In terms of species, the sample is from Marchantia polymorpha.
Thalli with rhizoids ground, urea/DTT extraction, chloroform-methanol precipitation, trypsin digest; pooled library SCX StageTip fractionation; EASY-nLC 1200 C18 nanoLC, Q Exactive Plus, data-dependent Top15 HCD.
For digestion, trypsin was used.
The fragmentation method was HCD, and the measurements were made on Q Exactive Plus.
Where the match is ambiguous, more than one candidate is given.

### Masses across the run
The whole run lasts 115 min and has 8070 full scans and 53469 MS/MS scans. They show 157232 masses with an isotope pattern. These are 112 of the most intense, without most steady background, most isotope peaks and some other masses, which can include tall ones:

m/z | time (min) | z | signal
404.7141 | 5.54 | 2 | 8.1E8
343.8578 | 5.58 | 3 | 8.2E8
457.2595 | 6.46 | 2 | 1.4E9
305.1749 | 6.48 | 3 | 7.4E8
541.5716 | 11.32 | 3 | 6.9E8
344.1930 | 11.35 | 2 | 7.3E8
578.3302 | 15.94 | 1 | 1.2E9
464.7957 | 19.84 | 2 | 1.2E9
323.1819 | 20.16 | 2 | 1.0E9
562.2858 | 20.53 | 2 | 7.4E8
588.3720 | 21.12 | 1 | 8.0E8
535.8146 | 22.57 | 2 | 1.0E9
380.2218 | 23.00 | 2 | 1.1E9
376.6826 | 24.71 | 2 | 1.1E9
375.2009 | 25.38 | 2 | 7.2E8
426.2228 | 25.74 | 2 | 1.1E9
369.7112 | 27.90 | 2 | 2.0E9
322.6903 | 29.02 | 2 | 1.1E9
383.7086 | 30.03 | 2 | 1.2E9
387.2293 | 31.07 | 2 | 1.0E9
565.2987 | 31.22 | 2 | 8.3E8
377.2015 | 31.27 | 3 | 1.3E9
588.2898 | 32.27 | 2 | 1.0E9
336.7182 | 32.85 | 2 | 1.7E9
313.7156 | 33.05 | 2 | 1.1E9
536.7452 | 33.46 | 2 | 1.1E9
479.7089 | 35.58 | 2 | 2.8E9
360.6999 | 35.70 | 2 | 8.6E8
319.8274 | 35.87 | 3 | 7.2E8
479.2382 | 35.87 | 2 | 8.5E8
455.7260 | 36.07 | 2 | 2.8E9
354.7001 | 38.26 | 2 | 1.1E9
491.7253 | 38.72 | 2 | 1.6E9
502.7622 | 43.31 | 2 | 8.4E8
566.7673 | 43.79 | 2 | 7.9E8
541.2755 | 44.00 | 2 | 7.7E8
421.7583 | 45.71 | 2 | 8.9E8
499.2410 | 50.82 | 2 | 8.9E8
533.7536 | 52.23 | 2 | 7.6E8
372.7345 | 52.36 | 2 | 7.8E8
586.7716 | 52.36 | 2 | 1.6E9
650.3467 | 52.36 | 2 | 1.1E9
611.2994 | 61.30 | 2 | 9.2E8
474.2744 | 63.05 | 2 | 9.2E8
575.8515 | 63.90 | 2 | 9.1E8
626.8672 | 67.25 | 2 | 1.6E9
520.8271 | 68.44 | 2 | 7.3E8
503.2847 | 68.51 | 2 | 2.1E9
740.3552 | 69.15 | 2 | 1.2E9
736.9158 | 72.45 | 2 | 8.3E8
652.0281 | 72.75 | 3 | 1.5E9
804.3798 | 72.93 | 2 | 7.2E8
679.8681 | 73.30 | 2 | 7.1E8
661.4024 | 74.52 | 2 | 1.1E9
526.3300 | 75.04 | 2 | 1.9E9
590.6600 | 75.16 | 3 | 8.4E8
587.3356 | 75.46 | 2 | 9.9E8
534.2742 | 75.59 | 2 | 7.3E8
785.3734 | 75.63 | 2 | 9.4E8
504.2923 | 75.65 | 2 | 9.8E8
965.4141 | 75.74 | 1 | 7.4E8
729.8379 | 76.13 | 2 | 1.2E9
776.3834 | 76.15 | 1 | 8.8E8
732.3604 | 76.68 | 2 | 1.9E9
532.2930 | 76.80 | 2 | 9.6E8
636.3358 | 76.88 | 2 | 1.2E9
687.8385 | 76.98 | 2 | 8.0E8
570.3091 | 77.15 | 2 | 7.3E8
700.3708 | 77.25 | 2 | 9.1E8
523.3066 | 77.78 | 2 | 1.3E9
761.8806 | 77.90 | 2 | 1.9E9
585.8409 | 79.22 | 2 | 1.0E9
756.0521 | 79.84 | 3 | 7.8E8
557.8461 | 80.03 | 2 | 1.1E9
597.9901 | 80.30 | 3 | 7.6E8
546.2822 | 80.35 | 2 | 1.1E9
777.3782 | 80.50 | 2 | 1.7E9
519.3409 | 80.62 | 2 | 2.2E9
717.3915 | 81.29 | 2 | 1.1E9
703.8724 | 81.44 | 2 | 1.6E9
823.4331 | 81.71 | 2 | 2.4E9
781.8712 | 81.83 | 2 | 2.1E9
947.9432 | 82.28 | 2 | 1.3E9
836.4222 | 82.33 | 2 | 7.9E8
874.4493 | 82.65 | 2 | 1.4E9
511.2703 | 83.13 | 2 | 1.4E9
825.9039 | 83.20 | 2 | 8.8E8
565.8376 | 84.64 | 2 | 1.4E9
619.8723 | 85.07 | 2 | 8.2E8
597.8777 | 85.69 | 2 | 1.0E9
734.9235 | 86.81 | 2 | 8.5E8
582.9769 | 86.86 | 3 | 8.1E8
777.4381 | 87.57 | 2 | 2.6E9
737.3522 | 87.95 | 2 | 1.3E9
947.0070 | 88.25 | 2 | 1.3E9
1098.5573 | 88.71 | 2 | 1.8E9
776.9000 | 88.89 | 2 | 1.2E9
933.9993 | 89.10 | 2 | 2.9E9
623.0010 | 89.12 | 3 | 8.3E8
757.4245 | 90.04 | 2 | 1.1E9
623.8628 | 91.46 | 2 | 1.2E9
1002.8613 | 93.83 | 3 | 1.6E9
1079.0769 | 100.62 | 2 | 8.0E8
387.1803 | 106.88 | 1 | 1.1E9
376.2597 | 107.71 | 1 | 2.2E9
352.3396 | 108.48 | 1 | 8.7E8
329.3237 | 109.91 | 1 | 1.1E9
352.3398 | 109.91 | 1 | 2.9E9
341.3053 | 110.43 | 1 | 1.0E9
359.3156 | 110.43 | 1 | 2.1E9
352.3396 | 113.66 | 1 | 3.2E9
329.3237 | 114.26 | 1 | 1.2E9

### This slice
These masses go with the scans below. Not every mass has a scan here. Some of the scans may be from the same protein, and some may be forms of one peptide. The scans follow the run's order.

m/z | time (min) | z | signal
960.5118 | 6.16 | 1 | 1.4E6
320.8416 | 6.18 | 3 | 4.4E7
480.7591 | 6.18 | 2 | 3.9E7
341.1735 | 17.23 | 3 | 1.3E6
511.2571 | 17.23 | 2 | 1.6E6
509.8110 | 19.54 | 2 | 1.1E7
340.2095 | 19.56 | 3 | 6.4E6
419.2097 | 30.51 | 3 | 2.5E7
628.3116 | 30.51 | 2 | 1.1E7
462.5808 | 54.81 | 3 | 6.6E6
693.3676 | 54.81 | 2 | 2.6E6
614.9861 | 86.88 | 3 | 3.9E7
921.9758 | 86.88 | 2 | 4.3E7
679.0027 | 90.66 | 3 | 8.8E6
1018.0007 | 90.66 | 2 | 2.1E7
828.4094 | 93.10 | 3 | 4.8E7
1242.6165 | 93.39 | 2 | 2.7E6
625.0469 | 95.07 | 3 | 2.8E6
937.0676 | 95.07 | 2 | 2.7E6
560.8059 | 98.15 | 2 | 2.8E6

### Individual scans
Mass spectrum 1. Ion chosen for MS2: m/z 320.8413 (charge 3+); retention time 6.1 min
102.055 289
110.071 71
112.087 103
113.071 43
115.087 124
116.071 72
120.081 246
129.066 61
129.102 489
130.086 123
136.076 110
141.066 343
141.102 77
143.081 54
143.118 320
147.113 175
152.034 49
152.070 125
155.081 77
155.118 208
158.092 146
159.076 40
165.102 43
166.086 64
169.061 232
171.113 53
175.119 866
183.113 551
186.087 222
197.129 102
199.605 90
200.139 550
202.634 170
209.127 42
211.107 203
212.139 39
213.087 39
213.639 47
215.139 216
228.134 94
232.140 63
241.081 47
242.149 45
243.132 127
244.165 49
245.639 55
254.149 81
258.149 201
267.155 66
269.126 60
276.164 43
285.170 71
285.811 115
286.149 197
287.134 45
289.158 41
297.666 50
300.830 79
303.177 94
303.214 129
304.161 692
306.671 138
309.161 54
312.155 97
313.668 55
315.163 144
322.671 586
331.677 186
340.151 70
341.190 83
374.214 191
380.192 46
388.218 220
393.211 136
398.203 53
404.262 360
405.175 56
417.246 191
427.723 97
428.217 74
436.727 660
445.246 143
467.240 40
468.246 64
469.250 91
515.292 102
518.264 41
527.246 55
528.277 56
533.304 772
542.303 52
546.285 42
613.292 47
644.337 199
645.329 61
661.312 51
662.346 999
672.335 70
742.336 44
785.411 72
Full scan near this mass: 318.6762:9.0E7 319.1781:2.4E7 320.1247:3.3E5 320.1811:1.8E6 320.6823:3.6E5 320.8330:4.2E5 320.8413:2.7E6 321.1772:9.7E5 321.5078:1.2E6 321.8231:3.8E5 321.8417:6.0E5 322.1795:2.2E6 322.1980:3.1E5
Matched peaks: 102.055: imm(E), 112.087: imm(R-NH3), 158.092: a2+, 169.061: b2-NH3+, 175.119: y1+, 186.087: b2+, 200.139: internal NI-CO, 202.634: y3++, 215.139: internal IE-CO, 228.134: internal NI, 243.132: internal IE, 258.149: y4-H2O++, 267.155: y4++, 303.214: y2+, 315.163: prec-NH3+++, 322.671: y5-H2O++, 331.677: y5++, 388.218: y6++, 404.262: y3+, 428.217: b4+, 436.727: y7-NH3++, 515.292: y4-H2O+, 533.304: y4+, 644.337: y5-H2O+, 662.346: y5+
Candidate: ANIEETKR (prob. 99%)
Source protein: Sugar phosphate transporter domain-containing protein (AXG93_3137s1230, A0A176W4V5)

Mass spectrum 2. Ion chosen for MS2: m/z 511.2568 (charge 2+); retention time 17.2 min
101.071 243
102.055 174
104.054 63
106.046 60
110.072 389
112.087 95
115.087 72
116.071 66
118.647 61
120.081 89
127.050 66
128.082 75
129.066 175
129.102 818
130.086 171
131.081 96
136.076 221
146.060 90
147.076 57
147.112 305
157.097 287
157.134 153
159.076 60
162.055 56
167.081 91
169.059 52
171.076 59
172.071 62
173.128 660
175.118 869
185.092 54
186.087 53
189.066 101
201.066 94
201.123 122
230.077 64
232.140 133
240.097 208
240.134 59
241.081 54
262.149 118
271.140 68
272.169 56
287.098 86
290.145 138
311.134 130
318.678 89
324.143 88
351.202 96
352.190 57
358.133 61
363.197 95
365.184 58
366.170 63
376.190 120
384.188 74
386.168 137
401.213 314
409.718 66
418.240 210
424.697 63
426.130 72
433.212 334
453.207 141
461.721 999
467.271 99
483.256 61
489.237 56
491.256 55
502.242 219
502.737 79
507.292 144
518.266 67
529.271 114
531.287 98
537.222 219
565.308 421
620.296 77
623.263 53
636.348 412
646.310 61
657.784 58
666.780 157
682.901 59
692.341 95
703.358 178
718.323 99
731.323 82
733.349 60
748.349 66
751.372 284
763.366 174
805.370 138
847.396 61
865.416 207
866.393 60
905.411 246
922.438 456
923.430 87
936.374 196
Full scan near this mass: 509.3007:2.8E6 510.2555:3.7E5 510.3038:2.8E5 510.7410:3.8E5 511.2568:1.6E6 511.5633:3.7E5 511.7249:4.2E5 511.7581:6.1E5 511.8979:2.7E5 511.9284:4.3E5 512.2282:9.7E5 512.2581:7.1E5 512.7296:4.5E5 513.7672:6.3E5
Matched peaks: 112.087: imm(R-NH3), 120.081: imm(F), 129.102: a2+, 157.097: b2+, 172.071: internal GN, 175.118: y1+, 230.077: internal ND, 271.140: b3+, 287.098: internal GND, 290.145: y2+, 318.678: y5++, 358.133: internal GNDA, 376.190: y6++, 386.168: b4+, 401.213: y3-NH3+, 418.240: y3+, 424.697: y7-NH3++, 433.212: y7++, 453.207: y8-NH3++, 461.721: y8++, 565.308: y4+, 636.348: y5+, 751.372: y6+, 847.396: b8+, 865.416: y7+, 905.411: y8-NH3+, 922.438: y8+
Candidate: VGNDAFKDR (prob. 99%)
Source protein: Fungal lipase-type domain-containing protein (AXG93_2507s1080, A0A176W815)

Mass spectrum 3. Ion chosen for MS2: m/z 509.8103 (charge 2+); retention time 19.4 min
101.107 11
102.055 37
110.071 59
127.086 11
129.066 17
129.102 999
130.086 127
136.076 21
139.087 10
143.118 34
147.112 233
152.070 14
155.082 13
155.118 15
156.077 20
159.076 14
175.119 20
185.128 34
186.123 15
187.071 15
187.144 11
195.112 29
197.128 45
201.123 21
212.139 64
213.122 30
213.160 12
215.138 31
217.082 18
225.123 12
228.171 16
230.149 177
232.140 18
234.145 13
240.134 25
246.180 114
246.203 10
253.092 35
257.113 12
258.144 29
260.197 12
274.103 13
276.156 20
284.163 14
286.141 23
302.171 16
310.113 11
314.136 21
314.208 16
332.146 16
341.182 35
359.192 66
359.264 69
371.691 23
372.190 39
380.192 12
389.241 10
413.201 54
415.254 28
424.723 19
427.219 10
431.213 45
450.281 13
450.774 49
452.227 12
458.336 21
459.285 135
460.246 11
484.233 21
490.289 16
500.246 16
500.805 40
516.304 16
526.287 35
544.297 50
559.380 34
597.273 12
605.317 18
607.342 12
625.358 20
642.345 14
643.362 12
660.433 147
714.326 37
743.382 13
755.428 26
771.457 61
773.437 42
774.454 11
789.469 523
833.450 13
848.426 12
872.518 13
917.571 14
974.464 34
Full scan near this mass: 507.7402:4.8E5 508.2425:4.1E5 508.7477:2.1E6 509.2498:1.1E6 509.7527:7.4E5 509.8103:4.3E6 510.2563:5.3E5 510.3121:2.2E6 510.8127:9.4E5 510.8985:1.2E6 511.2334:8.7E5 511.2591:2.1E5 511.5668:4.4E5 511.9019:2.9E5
Matched peaks: 101.107: imm(K), 102.055: imm(E), 129.102: y1-H2O+, 130.086: y1-NH3+, 147.112: y1+, 201.123: internal TV, 212.139: b2-H2O+, 213.122: b2-NH3+, 213.160: internal VL, 228.171: y2-H2O+, 230.149: b2+, 240.134: internal KE-H2O, 246.180: y2+, 258.144: internal KE, 302.171: internal TTV, 314.136: internal ETT-H2O, 314.208: internal TVL, 332.146: internal ETT, 341.182: b3-H2O+, 359.192: b3+, 359.264: y3+, 415.254: internal TTVL, 431.213: internal ETTV, 450.281: y8-H2O++, 450.774: y8-NH3++, 458.336: y4+, 459.285: y8++, 500.805: prec-H2O++, 559.380: y5+, 642.345: b6-H2O+, 660.433: y6+, 755.428: b7-H2O+, 771.457: y7-H2O+, 773.437: b7+, 789.469: y7+, 917.571: y8+
Candidate: TKETTVLVK (prob. 99%)
Source protein: Strictosidine synthase conserved region domain-containing protein (AXG93_2772s1150, A0A176WIK1)

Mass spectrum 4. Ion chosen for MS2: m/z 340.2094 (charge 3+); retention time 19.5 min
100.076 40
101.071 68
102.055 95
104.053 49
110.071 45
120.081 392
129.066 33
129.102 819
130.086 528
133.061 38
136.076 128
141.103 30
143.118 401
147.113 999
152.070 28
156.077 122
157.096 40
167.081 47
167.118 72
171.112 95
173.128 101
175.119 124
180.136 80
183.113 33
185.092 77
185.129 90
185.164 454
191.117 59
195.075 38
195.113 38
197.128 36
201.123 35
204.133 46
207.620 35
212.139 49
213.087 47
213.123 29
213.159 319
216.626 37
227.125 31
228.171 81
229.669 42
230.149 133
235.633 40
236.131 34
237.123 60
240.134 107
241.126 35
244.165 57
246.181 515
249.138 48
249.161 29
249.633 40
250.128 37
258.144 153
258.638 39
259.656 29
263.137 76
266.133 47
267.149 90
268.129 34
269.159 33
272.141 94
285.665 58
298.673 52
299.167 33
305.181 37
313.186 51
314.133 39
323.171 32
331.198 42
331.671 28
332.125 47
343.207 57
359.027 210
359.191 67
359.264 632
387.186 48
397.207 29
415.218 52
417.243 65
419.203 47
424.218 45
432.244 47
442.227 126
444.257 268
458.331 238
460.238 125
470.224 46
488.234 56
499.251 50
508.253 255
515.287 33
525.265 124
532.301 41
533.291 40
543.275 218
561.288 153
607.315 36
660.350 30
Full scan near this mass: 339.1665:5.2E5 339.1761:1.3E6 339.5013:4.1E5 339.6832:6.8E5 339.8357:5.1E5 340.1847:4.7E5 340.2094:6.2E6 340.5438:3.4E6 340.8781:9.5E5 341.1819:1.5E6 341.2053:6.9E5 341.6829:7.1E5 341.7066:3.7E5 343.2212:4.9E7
Same neutral mass as scan 3, at another charge and at about the same time. Recurring here: that scan's b2+, b3+, y1+, y2+, y3+ and y4+.
Matched peaks: 102.055: imm(E), 129.102: y1-H2O+, 130.086: y1-NH3+, 147.113: y1+, 180.136: y3++, 212.139: b2-H2O+, 213.123: b2-NH3+, 228.171: y2-H2O+, 229.669: y4++, 230.149: b2+, 246.181: y2+, 272.141: b5-H2O++, 331.198: a3+, 359.191: b3+, 359.264: y3+, 432.244: a4+, 442.227: b4-H2O+, 458.331: y4+, 460.238: b4+, 533.291: a5+, 543.275: b5-H2O+, 561.288: b5+, 660.350: b6+
Candidate: TKETTVLVK (prob. 99%)
Source protein: Strictosidine synthase conserved region domain-containing protein (AXG93_2772s1150, A0A176WIK1)

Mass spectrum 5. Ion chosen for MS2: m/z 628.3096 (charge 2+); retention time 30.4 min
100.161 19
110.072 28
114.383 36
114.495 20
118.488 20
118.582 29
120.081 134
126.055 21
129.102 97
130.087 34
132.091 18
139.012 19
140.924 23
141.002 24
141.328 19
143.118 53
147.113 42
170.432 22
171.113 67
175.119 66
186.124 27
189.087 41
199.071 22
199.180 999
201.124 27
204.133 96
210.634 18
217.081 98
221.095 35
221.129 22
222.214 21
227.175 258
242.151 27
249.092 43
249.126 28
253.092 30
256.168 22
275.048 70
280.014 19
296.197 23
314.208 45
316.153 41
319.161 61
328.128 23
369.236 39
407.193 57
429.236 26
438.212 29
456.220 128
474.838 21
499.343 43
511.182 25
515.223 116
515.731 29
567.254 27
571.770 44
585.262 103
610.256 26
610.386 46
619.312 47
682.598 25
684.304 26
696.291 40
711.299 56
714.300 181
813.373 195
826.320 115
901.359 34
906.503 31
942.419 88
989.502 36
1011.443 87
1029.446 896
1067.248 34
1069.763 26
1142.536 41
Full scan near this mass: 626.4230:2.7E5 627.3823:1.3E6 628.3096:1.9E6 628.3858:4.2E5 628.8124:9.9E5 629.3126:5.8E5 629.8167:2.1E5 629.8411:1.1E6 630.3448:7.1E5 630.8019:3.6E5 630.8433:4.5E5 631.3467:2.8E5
Matched peaks: 110.072: imm(H), 129.102: y1-H2O+, 130.087: y1-NH3+, 147.113: y1+, 186.124: y2-H2O+, 189.087: internal SE-CO, 199.071: internal SE-H2O, 199.180: a2+, 201.124: internal IS, 204.133: y2+, 217.081: internal SE, 227.175: b2+, 253.092: internal HD, 296.197: b3-H2O+, 314.208: b3+, 316.153: internal SEV, 319.161: y3+, 407.193: y7++, 429.236: internal ISEV, 438.212: y4-H2O+, 456.220: y4+, 511.182: internal EEHD, 515.223: y9++, 567.254: y5-H2O+, 571.770: y10++, 585.262: y5+, 619.312: prec-H2O++, 696.291: y6-H2O+, 714.300: y6+, 813.373: y7+, 942.419: y8+, 1011.443: y9-H2O+, 1029.446: y9+, 1142.536: y10+
Candidate: LISEVEEHDGK (prob. 99%)
Source protein: Strictosidine synthase conserved region domain-containing protein (AXG93_2772s1150, A0A176WIK1)

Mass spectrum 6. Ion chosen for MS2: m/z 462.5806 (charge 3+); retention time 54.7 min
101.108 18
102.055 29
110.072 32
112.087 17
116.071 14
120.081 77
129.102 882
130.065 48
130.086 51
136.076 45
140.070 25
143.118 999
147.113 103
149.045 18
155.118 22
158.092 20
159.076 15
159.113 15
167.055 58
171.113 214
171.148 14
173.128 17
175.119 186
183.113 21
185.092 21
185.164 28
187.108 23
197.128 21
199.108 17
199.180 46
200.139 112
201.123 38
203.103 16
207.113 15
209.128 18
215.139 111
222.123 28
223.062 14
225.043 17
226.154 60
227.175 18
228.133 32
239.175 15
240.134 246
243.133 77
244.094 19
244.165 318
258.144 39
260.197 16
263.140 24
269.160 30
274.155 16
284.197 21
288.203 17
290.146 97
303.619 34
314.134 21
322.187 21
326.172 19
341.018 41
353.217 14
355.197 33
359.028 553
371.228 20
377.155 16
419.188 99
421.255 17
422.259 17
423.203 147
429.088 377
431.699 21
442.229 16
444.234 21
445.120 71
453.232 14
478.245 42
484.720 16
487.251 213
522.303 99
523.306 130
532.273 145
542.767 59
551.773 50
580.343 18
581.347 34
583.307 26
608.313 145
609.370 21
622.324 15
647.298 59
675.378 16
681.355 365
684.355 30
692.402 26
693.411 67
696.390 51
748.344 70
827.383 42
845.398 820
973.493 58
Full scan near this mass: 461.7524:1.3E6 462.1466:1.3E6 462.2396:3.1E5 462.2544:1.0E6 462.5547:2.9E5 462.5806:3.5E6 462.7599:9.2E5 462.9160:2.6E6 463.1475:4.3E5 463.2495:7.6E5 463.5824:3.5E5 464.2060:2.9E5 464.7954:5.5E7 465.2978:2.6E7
Matched peaks: 101.108: imm(K), 102.055: imm(E), 112.087: imm(R-NH3), 143.118: a2+, 158.092: y1-NH3+, 171.113: b2+, 175.119: y1+, 199.108: internal PT, 199.180: internal LL-CO, 215.139: internal LE-CO, 226.154: internal KP, 227.175: internal LL, 240.134: internal EK-H2O, 243.133: internal LE, 258.144: internal EK, 284.197: b3+, 290.146: y2+, 314.134: internal PTD, 353.217: internal LEK-H2O, 355.197: internal EKP, 371.228: internal LEK, 419.188: y3+, 423.203: y7++, 442.229: internal KPTD, 478.245: y8-H2O++, 487.251: y8++, 532.273: y4+, 542.767: y9-H2O++, 551.773: y9++, 608.313: y10++, 647.298: y5+, 748.344: y6+, 827.383: y7-H2O+, 845.398: y7+, 973.493: y8+
Candidate: GLLEKPTDLEDR (prob. 99%)
Source protein: Fungal lipase-type domain-containing protein (AXG93_2507s1080, A0A176W815)

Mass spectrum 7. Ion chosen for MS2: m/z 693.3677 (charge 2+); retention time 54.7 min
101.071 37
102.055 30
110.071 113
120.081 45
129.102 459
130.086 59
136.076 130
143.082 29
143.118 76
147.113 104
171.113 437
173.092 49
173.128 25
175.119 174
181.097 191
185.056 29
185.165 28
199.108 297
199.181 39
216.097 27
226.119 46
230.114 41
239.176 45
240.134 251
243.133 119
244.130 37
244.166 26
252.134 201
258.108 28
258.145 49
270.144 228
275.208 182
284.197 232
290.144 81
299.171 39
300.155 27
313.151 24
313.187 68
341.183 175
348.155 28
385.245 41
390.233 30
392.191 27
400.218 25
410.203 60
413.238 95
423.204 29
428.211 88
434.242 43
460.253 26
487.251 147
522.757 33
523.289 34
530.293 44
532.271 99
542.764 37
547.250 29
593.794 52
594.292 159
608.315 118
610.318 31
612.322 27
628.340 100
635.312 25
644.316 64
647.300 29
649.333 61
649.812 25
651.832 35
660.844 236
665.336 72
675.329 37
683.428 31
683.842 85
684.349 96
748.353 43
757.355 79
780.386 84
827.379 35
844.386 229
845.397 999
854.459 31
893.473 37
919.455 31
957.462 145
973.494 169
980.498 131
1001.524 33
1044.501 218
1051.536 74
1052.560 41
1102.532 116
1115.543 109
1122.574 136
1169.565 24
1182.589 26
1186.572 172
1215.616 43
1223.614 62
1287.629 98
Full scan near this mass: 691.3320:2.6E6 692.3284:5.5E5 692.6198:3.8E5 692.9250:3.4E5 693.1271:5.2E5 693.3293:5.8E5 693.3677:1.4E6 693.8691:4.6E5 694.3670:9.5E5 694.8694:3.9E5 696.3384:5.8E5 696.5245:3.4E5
Same neutral mass as scan 6, in a different charge state and at about the same time. The peaks in common include that scan's y4+, y5+, y6+, y7+, y7++, y8+, y8++ and y10++.
Matched peaks: 102.055: imm(E), 143.118: a2+, 171.113: b2+, 175.119: y1+, 284.197: b3+, 290.144: y2+, 385.245: a4+, 413.238: b4+, 423.204: y7++, 487.251: y8++, 532.271: y4+, 542.764: y9-H2O++, 608.315: y10++, 647.300: y5+, 748.353: y6+, 827.379: y7-H2O+, 845.397: y7+, 854.459: b8+, 973.494: y8+, 1102.532: y9+, 1215.616: y10+
Candidate: GLLEKPTDLEDR (prob. 99%)
Source protein: Fungal lipase-type domain-containing protein (AXG93_2507s1080, A0A176W815)

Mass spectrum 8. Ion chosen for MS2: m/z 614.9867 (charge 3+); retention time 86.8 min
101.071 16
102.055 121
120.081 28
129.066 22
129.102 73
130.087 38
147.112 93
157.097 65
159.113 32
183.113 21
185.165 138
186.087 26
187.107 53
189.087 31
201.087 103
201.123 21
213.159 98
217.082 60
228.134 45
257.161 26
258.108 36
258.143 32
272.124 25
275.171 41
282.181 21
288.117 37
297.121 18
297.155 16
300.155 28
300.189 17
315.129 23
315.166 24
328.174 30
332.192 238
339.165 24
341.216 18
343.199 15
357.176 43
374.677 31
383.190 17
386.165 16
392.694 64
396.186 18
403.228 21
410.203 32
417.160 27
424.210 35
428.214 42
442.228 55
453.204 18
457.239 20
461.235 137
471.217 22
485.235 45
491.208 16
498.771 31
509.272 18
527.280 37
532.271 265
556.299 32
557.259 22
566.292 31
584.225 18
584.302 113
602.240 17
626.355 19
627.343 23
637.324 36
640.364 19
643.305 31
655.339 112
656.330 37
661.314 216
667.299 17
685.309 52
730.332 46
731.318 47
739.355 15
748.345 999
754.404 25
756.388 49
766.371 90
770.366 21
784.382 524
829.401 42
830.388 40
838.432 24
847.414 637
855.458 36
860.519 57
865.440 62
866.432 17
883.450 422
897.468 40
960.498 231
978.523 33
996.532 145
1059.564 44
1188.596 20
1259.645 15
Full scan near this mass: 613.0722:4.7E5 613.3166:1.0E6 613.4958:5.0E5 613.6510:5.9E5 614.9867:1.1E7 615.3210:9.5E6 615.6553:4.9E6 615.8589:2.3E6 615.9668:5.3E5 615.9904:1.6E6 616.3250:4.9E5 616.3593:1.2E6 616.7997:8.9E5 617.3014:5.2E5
Matched peaks: 101.071: imm(Q), 102.055: imm(E), 129.066: internal GA, 129.102: a2+, 130.087: y1-NH3+, 147.112: y1+, 157.097: b2+, 159.113: internal VS-CO, 185.165: internal VL-CO, 186.087: internal GQ, 187.107: internal VS, 189.087: internal SE-CO, 201.087: internal AE, 213.159: internal VL, 217.082: internal SE, 228.134: b3+, 257.161: y2-H2O+, 258.108: internal GAE, 258.143: y2-NH3+, 275.171: y2+, 282.181: internal LVS-H2O, 288.117: internal SEA, 297.121: internal EGQ-H2O, 300.155: internal AEV, 300.189: internal LVS, 315.129: internal EGQ, 315.166: y3-NH3+, 332.192: y3+, 339.165: b4-H2O+, 357.176: b4+, 374.677: y7++, 386.165: internal AEGQ, 396.186: b5-H2O+, 417.160: internal SEAE, 424.210: y8++, 453.204: b6-H2O+, 461.235: y4+, 471.217: b6+, 532.271: y5+, 566.292: b7-H2O+, 584.302: b7+, 627.343: a8+, 637.324: b8-H2O+, 643.305: y6-H2O+, 655.339: b8+, 661.314: y6+, 730.332: y7-H2O+, 731.318: y7-NH3+, 748.345: y7+, 756.388: a9+, 766.371: b9-H2O+, 784.382: b9+, 829.401: y8-H2O+, 830.388: y8-NH3+, 847.414: y8+, 855.458: a10+, 865.440: b10-H2O+, 883.450: b10+, 960.498: y9+, 978.523: b11-H2O+, 996.532: b11+, 1059.564: y10+, 1259.645: y12+
Candidate: VGAEGGLAEVLVSEAEGQK (prob. 99%)
Source protein: Strictosidine synthase conserved region domain-containing protein (AXG93_2772s1150, A0A176WIK1)

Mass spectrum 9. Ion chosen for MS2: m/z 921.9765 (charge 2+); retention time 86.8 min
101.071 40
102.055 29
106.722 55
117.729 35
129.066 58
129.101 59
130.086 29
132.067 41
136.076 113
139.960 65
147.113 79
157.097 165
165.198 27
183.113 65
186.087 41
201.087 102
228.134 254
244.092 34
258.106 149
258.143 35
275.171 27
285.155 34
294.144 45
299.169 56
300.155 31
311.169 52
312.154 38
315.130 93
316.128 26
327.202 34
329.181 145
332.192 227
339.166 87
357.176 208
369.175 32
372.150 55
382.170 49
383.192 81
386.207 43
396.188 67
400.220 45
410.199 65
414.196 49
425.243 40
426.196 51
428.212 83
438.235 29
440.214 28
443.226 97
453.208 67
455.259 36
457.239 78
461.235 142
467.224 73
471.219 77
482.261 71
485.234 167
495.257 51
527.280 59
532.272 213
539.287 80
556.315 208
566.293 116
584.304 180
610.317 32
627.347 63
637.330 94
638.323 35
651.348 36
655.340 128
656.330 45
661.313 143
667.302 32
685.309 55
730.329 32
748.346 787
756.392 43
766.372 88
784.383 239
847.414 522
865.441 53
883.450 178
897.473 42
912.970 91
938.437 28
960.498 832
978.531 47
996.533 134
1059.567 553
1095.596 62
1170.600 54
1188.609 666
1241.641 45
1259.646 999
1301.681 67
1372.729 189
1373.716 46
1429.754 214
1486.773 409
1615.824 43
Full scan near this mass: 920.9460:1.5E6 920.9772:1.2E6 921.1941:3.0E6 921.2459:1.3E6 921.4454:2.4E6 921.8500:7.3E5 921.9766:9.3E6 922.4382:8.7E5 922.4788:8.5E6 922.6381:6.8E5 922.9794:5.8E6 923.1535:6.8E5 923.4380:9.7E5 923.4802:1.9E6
The same neutral mass as scan 8, in a different charge state and at about the same time. The peaks in common include scan 8's y4+, y5+, y6+, y7+, y8+, y9+, y10+ and y12+.
Matched peaks: 101.071: imm(Q), 102.055: imm(E), 129.066: internal GA, 129.101: a2+, 130.086: y1-NH3+, 147.113: y1+, 157.097: b2+, 186.087: internal GQ, 201.087: internal AE, 228.134: b3+, 244.092: internal EGG, 258.106: internal GAE, 258.143: y2-NH3+, 275.171: y2+, 299.169: internal GGLA, 300.155: internal AEV, 315.130: internal EGQ, 329.181: a4+, 332.192: y3+, 339.166: b4-H2O+, 357.176: b4+, 396.188: b5-H2O+, 414.196: b5+, 443.226: y4-H2O+, 453.208: b6-H2O+, 461.235: y4+, 471.219: b6+, 532.272: y5+, 566.293: b7-H2O+, 584.304: b7+, 627.347: a8+, 637.330: b8-H2O+, 655.340: b8+, 661.313: y6+, 730.329: y7-H2O+, 748.346: y7+, 756.392: a9+, 766.372: b9-H2O+, 784.383: b9+, 847.414: y8+, 865.441: b10-H2O+, 883.450: b10+, 912.970: prec-H2O++, 960.498: y9+, 978.531: b11-H2O+, 996.533: b11+, 1059.567: y10+, 1095.596: b12+, 1170.600: y11-H2O+, 1188.609: y11+, 1241.641: y12-H2O+, 1259.646: y12+, 1372.729: y13+, 1429.754: y14+, 1486.773: y15+, 1615.824: y16+
Candidate: VGAEGGLAEVLVSEAEGQK (prob. 99%)
Source protein: Strictosidine synthase conserved region domain-containing protein (AXG93_2772s1150, A0A176WIK1)

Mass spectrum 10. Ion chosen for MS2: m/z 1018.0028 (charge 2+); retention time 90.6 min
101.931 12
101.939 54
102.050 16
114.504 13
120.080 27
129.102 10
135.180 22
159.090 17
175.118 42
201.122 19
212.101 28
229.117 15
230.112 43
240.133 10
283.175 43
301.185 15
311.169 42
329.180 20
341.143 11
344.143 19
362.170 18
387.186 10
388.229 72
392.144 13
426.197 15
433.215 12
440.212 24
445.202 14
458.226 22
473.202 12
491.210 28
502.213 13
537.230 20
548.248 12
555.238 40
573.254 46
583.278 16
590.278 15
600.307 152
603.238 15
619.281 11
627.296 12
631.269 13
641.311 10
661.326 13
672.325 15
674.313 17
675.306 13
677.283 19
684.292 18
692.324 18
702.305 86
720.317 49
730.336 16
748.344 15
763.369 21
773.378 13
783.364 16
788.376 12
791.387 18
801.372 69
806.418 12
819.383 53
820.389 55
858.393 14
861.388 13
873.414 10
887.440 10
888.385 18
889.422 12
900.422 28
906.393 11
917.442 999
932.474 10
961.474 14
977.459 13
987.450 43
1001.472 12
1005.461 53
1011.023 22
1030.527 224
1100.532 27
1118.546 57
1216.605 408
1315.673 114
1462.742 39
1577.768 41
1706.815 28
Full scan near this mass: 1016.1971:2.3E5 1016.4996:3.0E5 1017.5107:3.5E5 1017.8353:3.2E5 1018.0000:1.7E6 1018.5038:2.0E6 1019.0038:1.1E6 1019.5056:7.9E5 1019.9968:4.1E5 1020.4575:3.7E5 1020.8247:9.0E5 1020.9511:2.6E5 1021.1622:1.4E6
Matched peaks: 120.080: imm(F), 159.090: imm(W), 175.118: y1+, 201.122: internal TV, 212.101: b3-H2O+, 229.117: internal VE, 230.112: b3+, 301.185: a4+, 311.169: b4-H2O+, 329.180: b4+, 344.143: internal VED, 362.170: internal DFV, 387.186: internal GTVE, 388.229: y3+, 392.144: internal EDF, 426.197: internal PDNV, 440.212: b5-H2O+, 458.226: b5+, 491.210: internal VEDF, 548.248: internal DFVW, 555.238: b6-H2O+, 573.254: b6+, 583.278: y5-NH3+, 600.307: y5+, 692.324: a7+, 702.305: b7-H2O+, 720.317: b7+, 763.369: y6+, 791.387: a8+, 801.372: b8-H2O+, 819.383: b8+, 820.389: y7+, 900.422: y8-NH3+, 917.442: y8+, 987.450: b9-H2O+, 1005.461: b9+, 1030.527: y9+, 1100.532: b10-H2O+, 1118.546: b10+, 1216.605: y10+, 1315.673: y11+, 1462.742: y12+, 1577.768: y13+, 1706.815: y14+
Candidate: AGTVEDFVWLPGYPDNVR (prob. 99%)
Source protein: Strictosidine synthase conserved region domain-containing protein (AXG93_2772s1150, A0A176WIK1)

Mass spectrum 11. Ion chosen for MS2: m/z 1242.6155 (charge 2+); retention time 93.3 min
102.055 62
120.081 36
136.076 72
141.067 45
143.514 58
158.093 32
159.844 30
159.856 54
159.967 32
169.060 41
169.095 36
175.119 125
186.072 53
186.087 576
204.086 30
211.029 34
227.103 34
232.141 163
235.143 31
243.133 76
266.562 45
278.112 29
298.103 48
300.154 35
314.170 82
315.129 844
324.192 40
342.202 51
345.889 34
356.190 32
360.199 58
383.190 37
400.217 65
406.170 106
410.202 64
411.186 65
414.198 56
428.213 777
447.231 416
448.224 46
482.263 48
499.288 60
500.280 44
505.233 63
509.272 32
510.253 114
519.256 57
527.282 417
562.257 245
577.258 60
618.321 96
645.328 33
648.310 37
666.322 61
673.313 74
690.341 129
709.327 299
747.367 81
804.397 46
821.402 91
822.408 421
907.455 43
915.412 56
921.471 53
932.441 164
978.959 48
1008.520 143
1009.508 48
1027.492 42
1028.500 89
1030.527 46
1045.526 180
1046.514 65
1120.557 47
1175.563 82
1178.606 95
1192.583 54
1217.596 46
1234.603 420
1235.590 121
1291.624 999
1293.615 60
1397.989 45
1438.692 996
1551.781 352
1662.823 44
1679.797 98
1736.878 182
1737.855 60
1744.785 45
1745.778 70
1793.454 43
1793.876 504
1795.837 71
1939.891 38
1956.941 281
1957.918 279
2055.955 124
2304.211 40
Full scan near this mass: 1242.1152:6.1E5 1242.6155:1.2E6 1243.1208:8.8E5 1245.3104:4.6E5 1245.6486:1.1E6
Matched peaks: 102.055: imm(E), 120.081: imm(F), 136.076: imm(Y), 158.093: a2+, 169.060: b2-NH3+, 175.119: y1+, 186.087: b2+, 227.103: internal PE, 232.141: y2+, 243.133: internal EI, 278.112: internal YGG, 298.103: b3-NH3+, 314.170: internal AEI, 315.129: b3+, 324.192: internal EIV-H2O, 342.202: internal EIV, 356.190: internal GGQI, 360.199: y3+, 400.217: a4+, 406.170: internal YGGQ, 410.202: b4-H2O+, 411.186: b4-NH3+, 428.213: b4+, 447.231: y4+, 499.288: a5+, 509.272: b5-H2O+, 510.253: b5-NH3+, 527.282: b5+, 562.257: y5+, 673.313: b6-NH3+, 690.341: b6+, 709.327: y6+, 747.367: b7+, 804.397: b8+, 822.408: y7+, 915.412: b9-NH3+, 921.471: y8+, 932.441: b9+, 1008.520: y9+, 1028.500: y19++, 1045.526: b10+, 1175.563: b11-NH3+, 1192.583: b11+, 1234.603: y11+, 1291.624: y12+, 1438.692: y13+, 1551.781: y14+, 1662.823: y15-NH3+, 1736.878: y16+, 1793.876: y17+, 1939.891: y18-NH3+, 1956.941: y18+
Candidate: NAEIVYGGQIFGPESVLFDSQGR at M+1 (prob. 99%)
Source protein: Strictosidine synthase conserved region domain-containing protein (AXG93_2772s1150, A0A176WIK1)

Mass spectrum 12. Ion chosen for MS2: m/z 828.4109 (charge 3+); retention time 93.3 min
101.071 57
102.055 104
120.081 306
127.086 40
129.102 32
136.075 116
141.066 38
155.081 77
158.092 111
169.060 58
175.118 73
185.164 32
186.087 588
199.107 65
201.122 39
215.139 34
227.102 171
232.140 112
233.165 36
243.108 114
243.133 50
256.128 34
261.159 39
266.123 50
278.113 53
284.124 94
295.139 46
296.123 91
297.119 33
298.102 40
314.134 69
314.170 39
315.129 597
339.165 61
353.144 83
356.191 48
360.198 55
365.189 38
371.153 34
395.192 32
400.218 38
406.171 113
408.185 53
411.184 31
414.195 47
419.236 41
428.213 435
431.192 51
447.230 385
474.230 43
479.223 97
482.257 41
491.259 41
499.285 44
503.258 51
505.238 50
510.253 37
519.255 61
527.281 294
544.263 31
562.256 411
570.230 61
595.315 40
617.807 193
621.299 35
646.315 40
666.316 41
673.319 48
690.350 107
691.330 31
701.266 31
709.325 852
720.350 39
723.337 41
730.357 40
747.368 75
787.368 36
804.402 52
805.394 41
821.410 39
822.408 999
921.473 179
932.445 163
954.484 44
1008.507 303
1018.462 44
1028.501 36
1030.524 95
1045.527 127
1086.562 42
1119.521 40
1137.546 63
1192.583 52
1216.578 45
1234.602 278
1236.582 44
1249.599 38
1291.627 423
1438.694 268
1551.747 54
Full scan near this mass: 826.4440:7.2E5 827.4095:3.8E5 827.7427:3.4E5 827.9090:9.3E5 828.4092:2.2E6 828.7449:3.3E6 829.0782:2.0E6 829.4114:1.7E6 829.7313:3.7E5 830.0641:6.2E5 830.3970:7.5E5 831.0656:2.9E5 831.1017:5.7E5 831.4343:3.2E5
Matched peaks: 101.071: imm(Q), 102.055: imm(E), 120.081: imm(F), 127.086: internal GP-CO, 136.075: imm(Y), 155.081: internal GP, 158.092: a2+, 169.060: b2-NH3+, 175.118: y1+, 186.087: b2+, 199.107: internal PE-CO, 215.139: internal EI-CO, 227.102: internal PE, 232.140: y2+, 233.165: internal IF-CO, 243.108: internal GGQ, 243.133: internal EI, 261.159: internal IF, 278.113: internal YGG, 284.124: internal GPE, 296.123: internal PES-H2O, 297.119: b3-H2O+, 298.102: b3-NH3+, 314.134: internal PES, 314.170: internal AEI, 315.129: b3+, 356.191: internal GGQI, 360.198: y3+, 371.153: internal GPES, 400.218: a4+, 406.171: internal YGGQ, 411.184: b4-NH3+, 428.213: b4+, 431.192: internal FGPE, 447.230: y4+, 499.285: a5+, 510.253: b5-NH3+, 527.281: b5+, 562.256: y5+, 617.807: y11++, 646.315: y12++, 673.319: b6-NH3+, 690.350: b6+, 709.325: y6+, 747.368: b7+, 822.408: y7+, 921.473: y8+, 932.445: b9+, 1008.507: y9+, 1028.501: y19++, 1045.527: b10+, 1137.546: y10+, 1234.602: y11+, 1291.627: y12+, 1438.694: y13+
Candidate: NAEIVYGGQIFGPESVLFDSQGR (prob. 99%)
Source protein: Strictosidine synthase conserved region domain-containing protein (AXG93_2772s1150, A0A176WIK1)

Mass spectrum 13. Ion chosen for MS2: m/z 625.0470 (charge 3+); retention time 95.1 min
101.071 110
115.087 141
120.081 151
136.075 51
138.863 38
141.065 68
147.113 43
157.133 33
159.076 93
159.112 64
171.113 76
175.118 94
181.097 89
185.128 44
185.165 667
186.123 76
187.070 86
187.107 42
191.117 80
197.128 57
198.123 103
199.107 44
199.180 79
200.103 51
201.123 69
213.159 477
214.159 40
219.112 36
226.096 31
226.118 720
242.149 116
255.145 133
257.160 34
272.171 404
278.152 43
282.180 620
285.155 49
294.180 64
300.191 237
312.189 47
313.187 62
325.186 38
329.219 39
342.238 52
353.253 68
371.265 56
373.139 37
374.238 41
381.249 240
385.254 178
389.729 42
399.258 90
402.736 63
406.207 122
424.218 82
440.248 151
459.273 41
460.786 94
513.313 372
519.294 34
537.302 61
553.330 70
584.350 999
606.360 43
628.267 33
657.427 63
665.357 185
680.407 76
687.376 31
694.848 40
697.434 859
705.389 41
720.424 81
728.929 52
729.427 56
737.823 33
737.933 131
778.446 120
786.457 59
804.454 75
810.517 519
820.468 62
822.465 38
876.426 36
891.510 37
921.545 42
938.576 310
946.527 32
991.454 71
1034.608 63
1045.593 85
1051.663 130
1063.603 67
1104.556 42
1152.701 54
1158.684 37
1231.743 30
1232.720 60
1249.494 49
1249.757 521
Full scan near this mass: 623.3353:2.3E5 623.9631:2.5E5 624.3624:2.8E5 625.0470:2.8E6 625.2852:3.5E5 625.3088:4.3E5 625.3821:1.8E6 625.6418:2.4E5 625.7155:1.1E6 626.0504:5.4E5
Matched peaks: 101.071: imm(Q), 157.133: internal LA-CO, 159.112: internal SV-CO, 171.113: internal PT-CO, 175.118: y1+, 181.097: internal PT-H2O, 185.128: internal LA, 185.165: a2+, 187.107: internal SV, 197.128: internal VP, 198.123: internal PQ-CO, 199.107: internal PT, 200.103: internal AQ, 201.123: internal LS, 213.159: b2+, 226.118: internal PQ, 242.149: internal LQ, 255.145: y2-NH3+, 257.160: y4++, 272.171: y2+, 282.180: b3-H2O+, 294.180: internal PTL-H2O, 300.191: b3+, 312.189: internal PTL, 313.187: internal LAQ, 325.186: internal VPQ, 371.265: a4+, 381.249: b4-H2O+, 385.254: y3+, 399.258: b4+, 424.218: internal PQPT, 440.248: internal QPTL, 513.313: y4+, 537.302: internal PQPTL, 553.330: internal PTLQL, 584.350: y5+, 606.360: b6-H2O+, 665.357: internal PQPTLQ, 680.407: y6-NH3+, 697.434: y6+, 728.929: y13-H2O++, 729.427: y13-NH3++, 737.933: y13++, 804.454: b8-H2O+, 810.517: y7+, 822.465: b8+, 921.545: y8-NH3+, 938.576: y8+, 1045.593: b10-H2O+, 1051.663: y9+, 1063.603: b10+, 1152.701: y10+, 1158.684: b11-H2O+, 1231.743: y11-H2O+, 1249.757: y11+
Candidate: VLSVPQPTLQLLAQIPR (prob. 99%)
Source protein: Strictosidine synthase conserved region domain-containing protein (AXG93_2772s1150, A0A176WIK1)

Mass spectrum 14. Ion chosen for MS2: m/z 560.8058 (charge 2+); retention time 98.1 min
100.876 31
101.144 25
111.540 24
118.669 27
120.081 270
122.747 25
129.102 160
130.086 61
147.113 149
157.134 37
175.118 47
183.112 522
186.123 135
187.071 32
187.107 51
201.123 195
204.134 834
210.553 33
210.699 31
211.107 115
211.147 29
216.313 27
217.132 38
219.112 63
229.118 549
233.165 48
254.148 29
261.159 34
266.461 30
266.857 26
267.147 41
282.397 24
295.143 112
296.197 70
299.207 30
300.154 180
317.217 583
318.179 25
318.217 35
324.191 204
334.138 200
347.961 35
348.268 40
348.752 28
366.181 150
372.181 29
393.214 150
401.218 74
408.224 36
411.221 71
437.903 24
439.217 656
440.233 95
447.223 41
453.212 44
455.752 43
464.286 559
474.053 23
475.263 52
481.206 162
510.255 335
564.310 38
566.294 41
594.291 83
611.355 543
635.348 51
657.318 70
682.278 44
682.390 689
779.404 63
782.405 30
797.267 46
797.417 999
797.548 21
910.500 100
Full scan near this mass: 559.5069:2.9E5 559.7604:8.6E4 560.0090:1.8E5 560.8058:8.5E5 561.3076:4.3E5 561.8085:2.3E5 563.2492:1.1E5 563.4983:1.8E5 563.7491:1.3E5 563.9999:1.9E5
Matched peaks: 120.081: imm(F), 129.102: y1-H2O+, 130.086: y1-NH3+, 147.113: y1+, 183.112: a2+, 186.123: y2-H2O+, 187.071: internal DA, 187.107: y2-NH3+, 201.123: internal LD-CO, 204.134: y2+, 211.107: b2+, 219.112: internal AF, 229.118: internal LD, 233.165: internal FL-CO, 261.159: internal FL, 267.147: internal FF-CO, 295.143: internal FF, 296.197: a3+, 299.207: y3-H2O+, 300.154: internal LDA, 317.217: y3+, 318.179: internal FLG, 324.191: b3+, 334.138: internal DAF, 366.181: internal AFF, 408.224: internal FFL, 411.221: a4+, 439.217: b4+, 447.223: internal LDAF, 455.752: y8++, 464.286: y4+, 481.206: internal DAFF, 510.255: b5+, 611.355: y5+, 657.318: b6+, 682.390: y6+, 779.404: y7-H2O+, 797.417: y7+, 910.500: y8+
Candidate: [-17.0265]-QVLDAFFLGK (prob. 99%)
Source protein: Uncharacterized protein (AXG93_2931s1200, A0A176VVP5)

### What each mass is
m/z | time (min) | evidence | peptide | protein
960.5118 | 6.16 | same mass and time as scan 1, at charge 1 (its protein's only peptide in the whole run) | ANIEETKR | Sugar phosphate transporter domain-containing protein (A0A176W4V5) (rests on one peptide)
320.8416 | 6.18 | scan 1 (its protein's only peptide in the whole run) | ANIEETKR | Sugar phosphate transporter domain-containing protein (A0A176W4V5) (rests on one peptide)
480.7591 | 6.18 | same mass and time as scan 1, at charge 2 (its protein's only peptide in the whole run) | ANIEETKR | Sugar phosphate transporter domain-containing protein (A0A176W4V5) (rests on one peptide)
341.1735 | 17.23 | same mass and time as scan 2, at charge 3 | VGNDAFKDR | Fungal lipase-type domain-containing protein (A0A176W815)
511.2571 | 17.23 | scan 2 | VGNDAFKDR | Fungal lipase-type domain-containing protein (A0A176W815)
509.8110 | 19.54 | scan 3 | TKETTVLVK | Strictosidine synthase conserved region domain-containing protein (A0A176WIK1)
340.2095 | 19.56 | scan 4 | TKETTVLVK | Strictosidine synthase conserved region domain-containing protein (A0A176WIK1)
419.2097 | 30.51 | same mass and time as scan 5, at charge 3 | LISEVEEHDGK | Strictosidine synthase conserved region domain-containing protein (A0A176WIK1)
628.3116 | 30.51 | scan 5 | LISEVEEHDGK | Strictosidine synthase conserved region domain-containing protein (A0A176WIK1)
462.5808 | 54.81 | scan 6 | GLLEKPTDLEDR | Fungal lipase-type domain-containing protein (A0A176W815)
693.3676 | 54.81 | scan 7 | GLLEKPTDLEDR | Fungal lipase-type domain-containing protein (A0A176W815)
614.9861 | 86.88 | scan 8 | VGAEGGLAEVLVSEAEGQK | Strictosidine synthase conserved region domain-containing protein (A0A176WIK1)
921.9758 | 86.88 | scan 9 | VGAEGGLAEVLVSEAEGQK | Strictosidine synthase conserved region domain-containing protein (A0A176WIK1)
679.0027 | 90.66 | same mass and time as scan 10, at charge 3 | AGTVEDFVWLPGYPDNVR | Strictosidine synthase conserved region domain-containing protein (A0A176WIK1)
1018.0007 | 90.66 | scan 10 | AGTVEDFVWLPGYPDNVR | Strictosidine synthase conserved region domain-containing protein (A0A176WIK1)
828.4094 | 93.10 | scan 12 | NAEIVYGGQIFGPESVLFDSQGR | Strictosidine synthase conserved region domain-containing protein (A0A176WIK1)
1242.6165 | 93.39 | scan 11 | NAEIVYGGQIFGPESVLFDSQGR at M+1 | Strictosidine synthase conserved region domain-containing protein (A0A176WIK1)
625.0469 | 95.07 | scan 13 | VLSVPQPTLQLLAQIPR | Strictosidine synthase conserved region domain-containing protein (A0A176WIK1)
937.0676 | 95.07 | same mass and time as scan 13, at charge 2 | VLSVPQPTLQLLAQIPR | Strictosidine synthase conserved region domain-containing protein (A0A176WIK1)
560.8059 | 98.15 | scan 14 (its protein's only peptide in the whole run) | [-17.0265]-QVLDAFFLGK | Uncharacterized protein (A0A176VVP5) (rests on one peptide)

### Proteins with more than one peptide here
- Scans 2, 6 and 7: 2 peptides of Fungal lipase-type domain-containing protein (AXG93_2507s1080, A0A176W815). These scans cover residues 196-207 and 489-497 of its 666 residues.
- Scans 3, 4, 5, 8, 9, 10, 11, 12 and 13: 6 peptides of Strictosidine synthase conserved region domain-containing protein (AXG93_2772s1150, A0A176WIK1). These scans cover residues 135-151, 159-181, 258-276, 325-333, 370-387 and 464-474 of its 491 residues.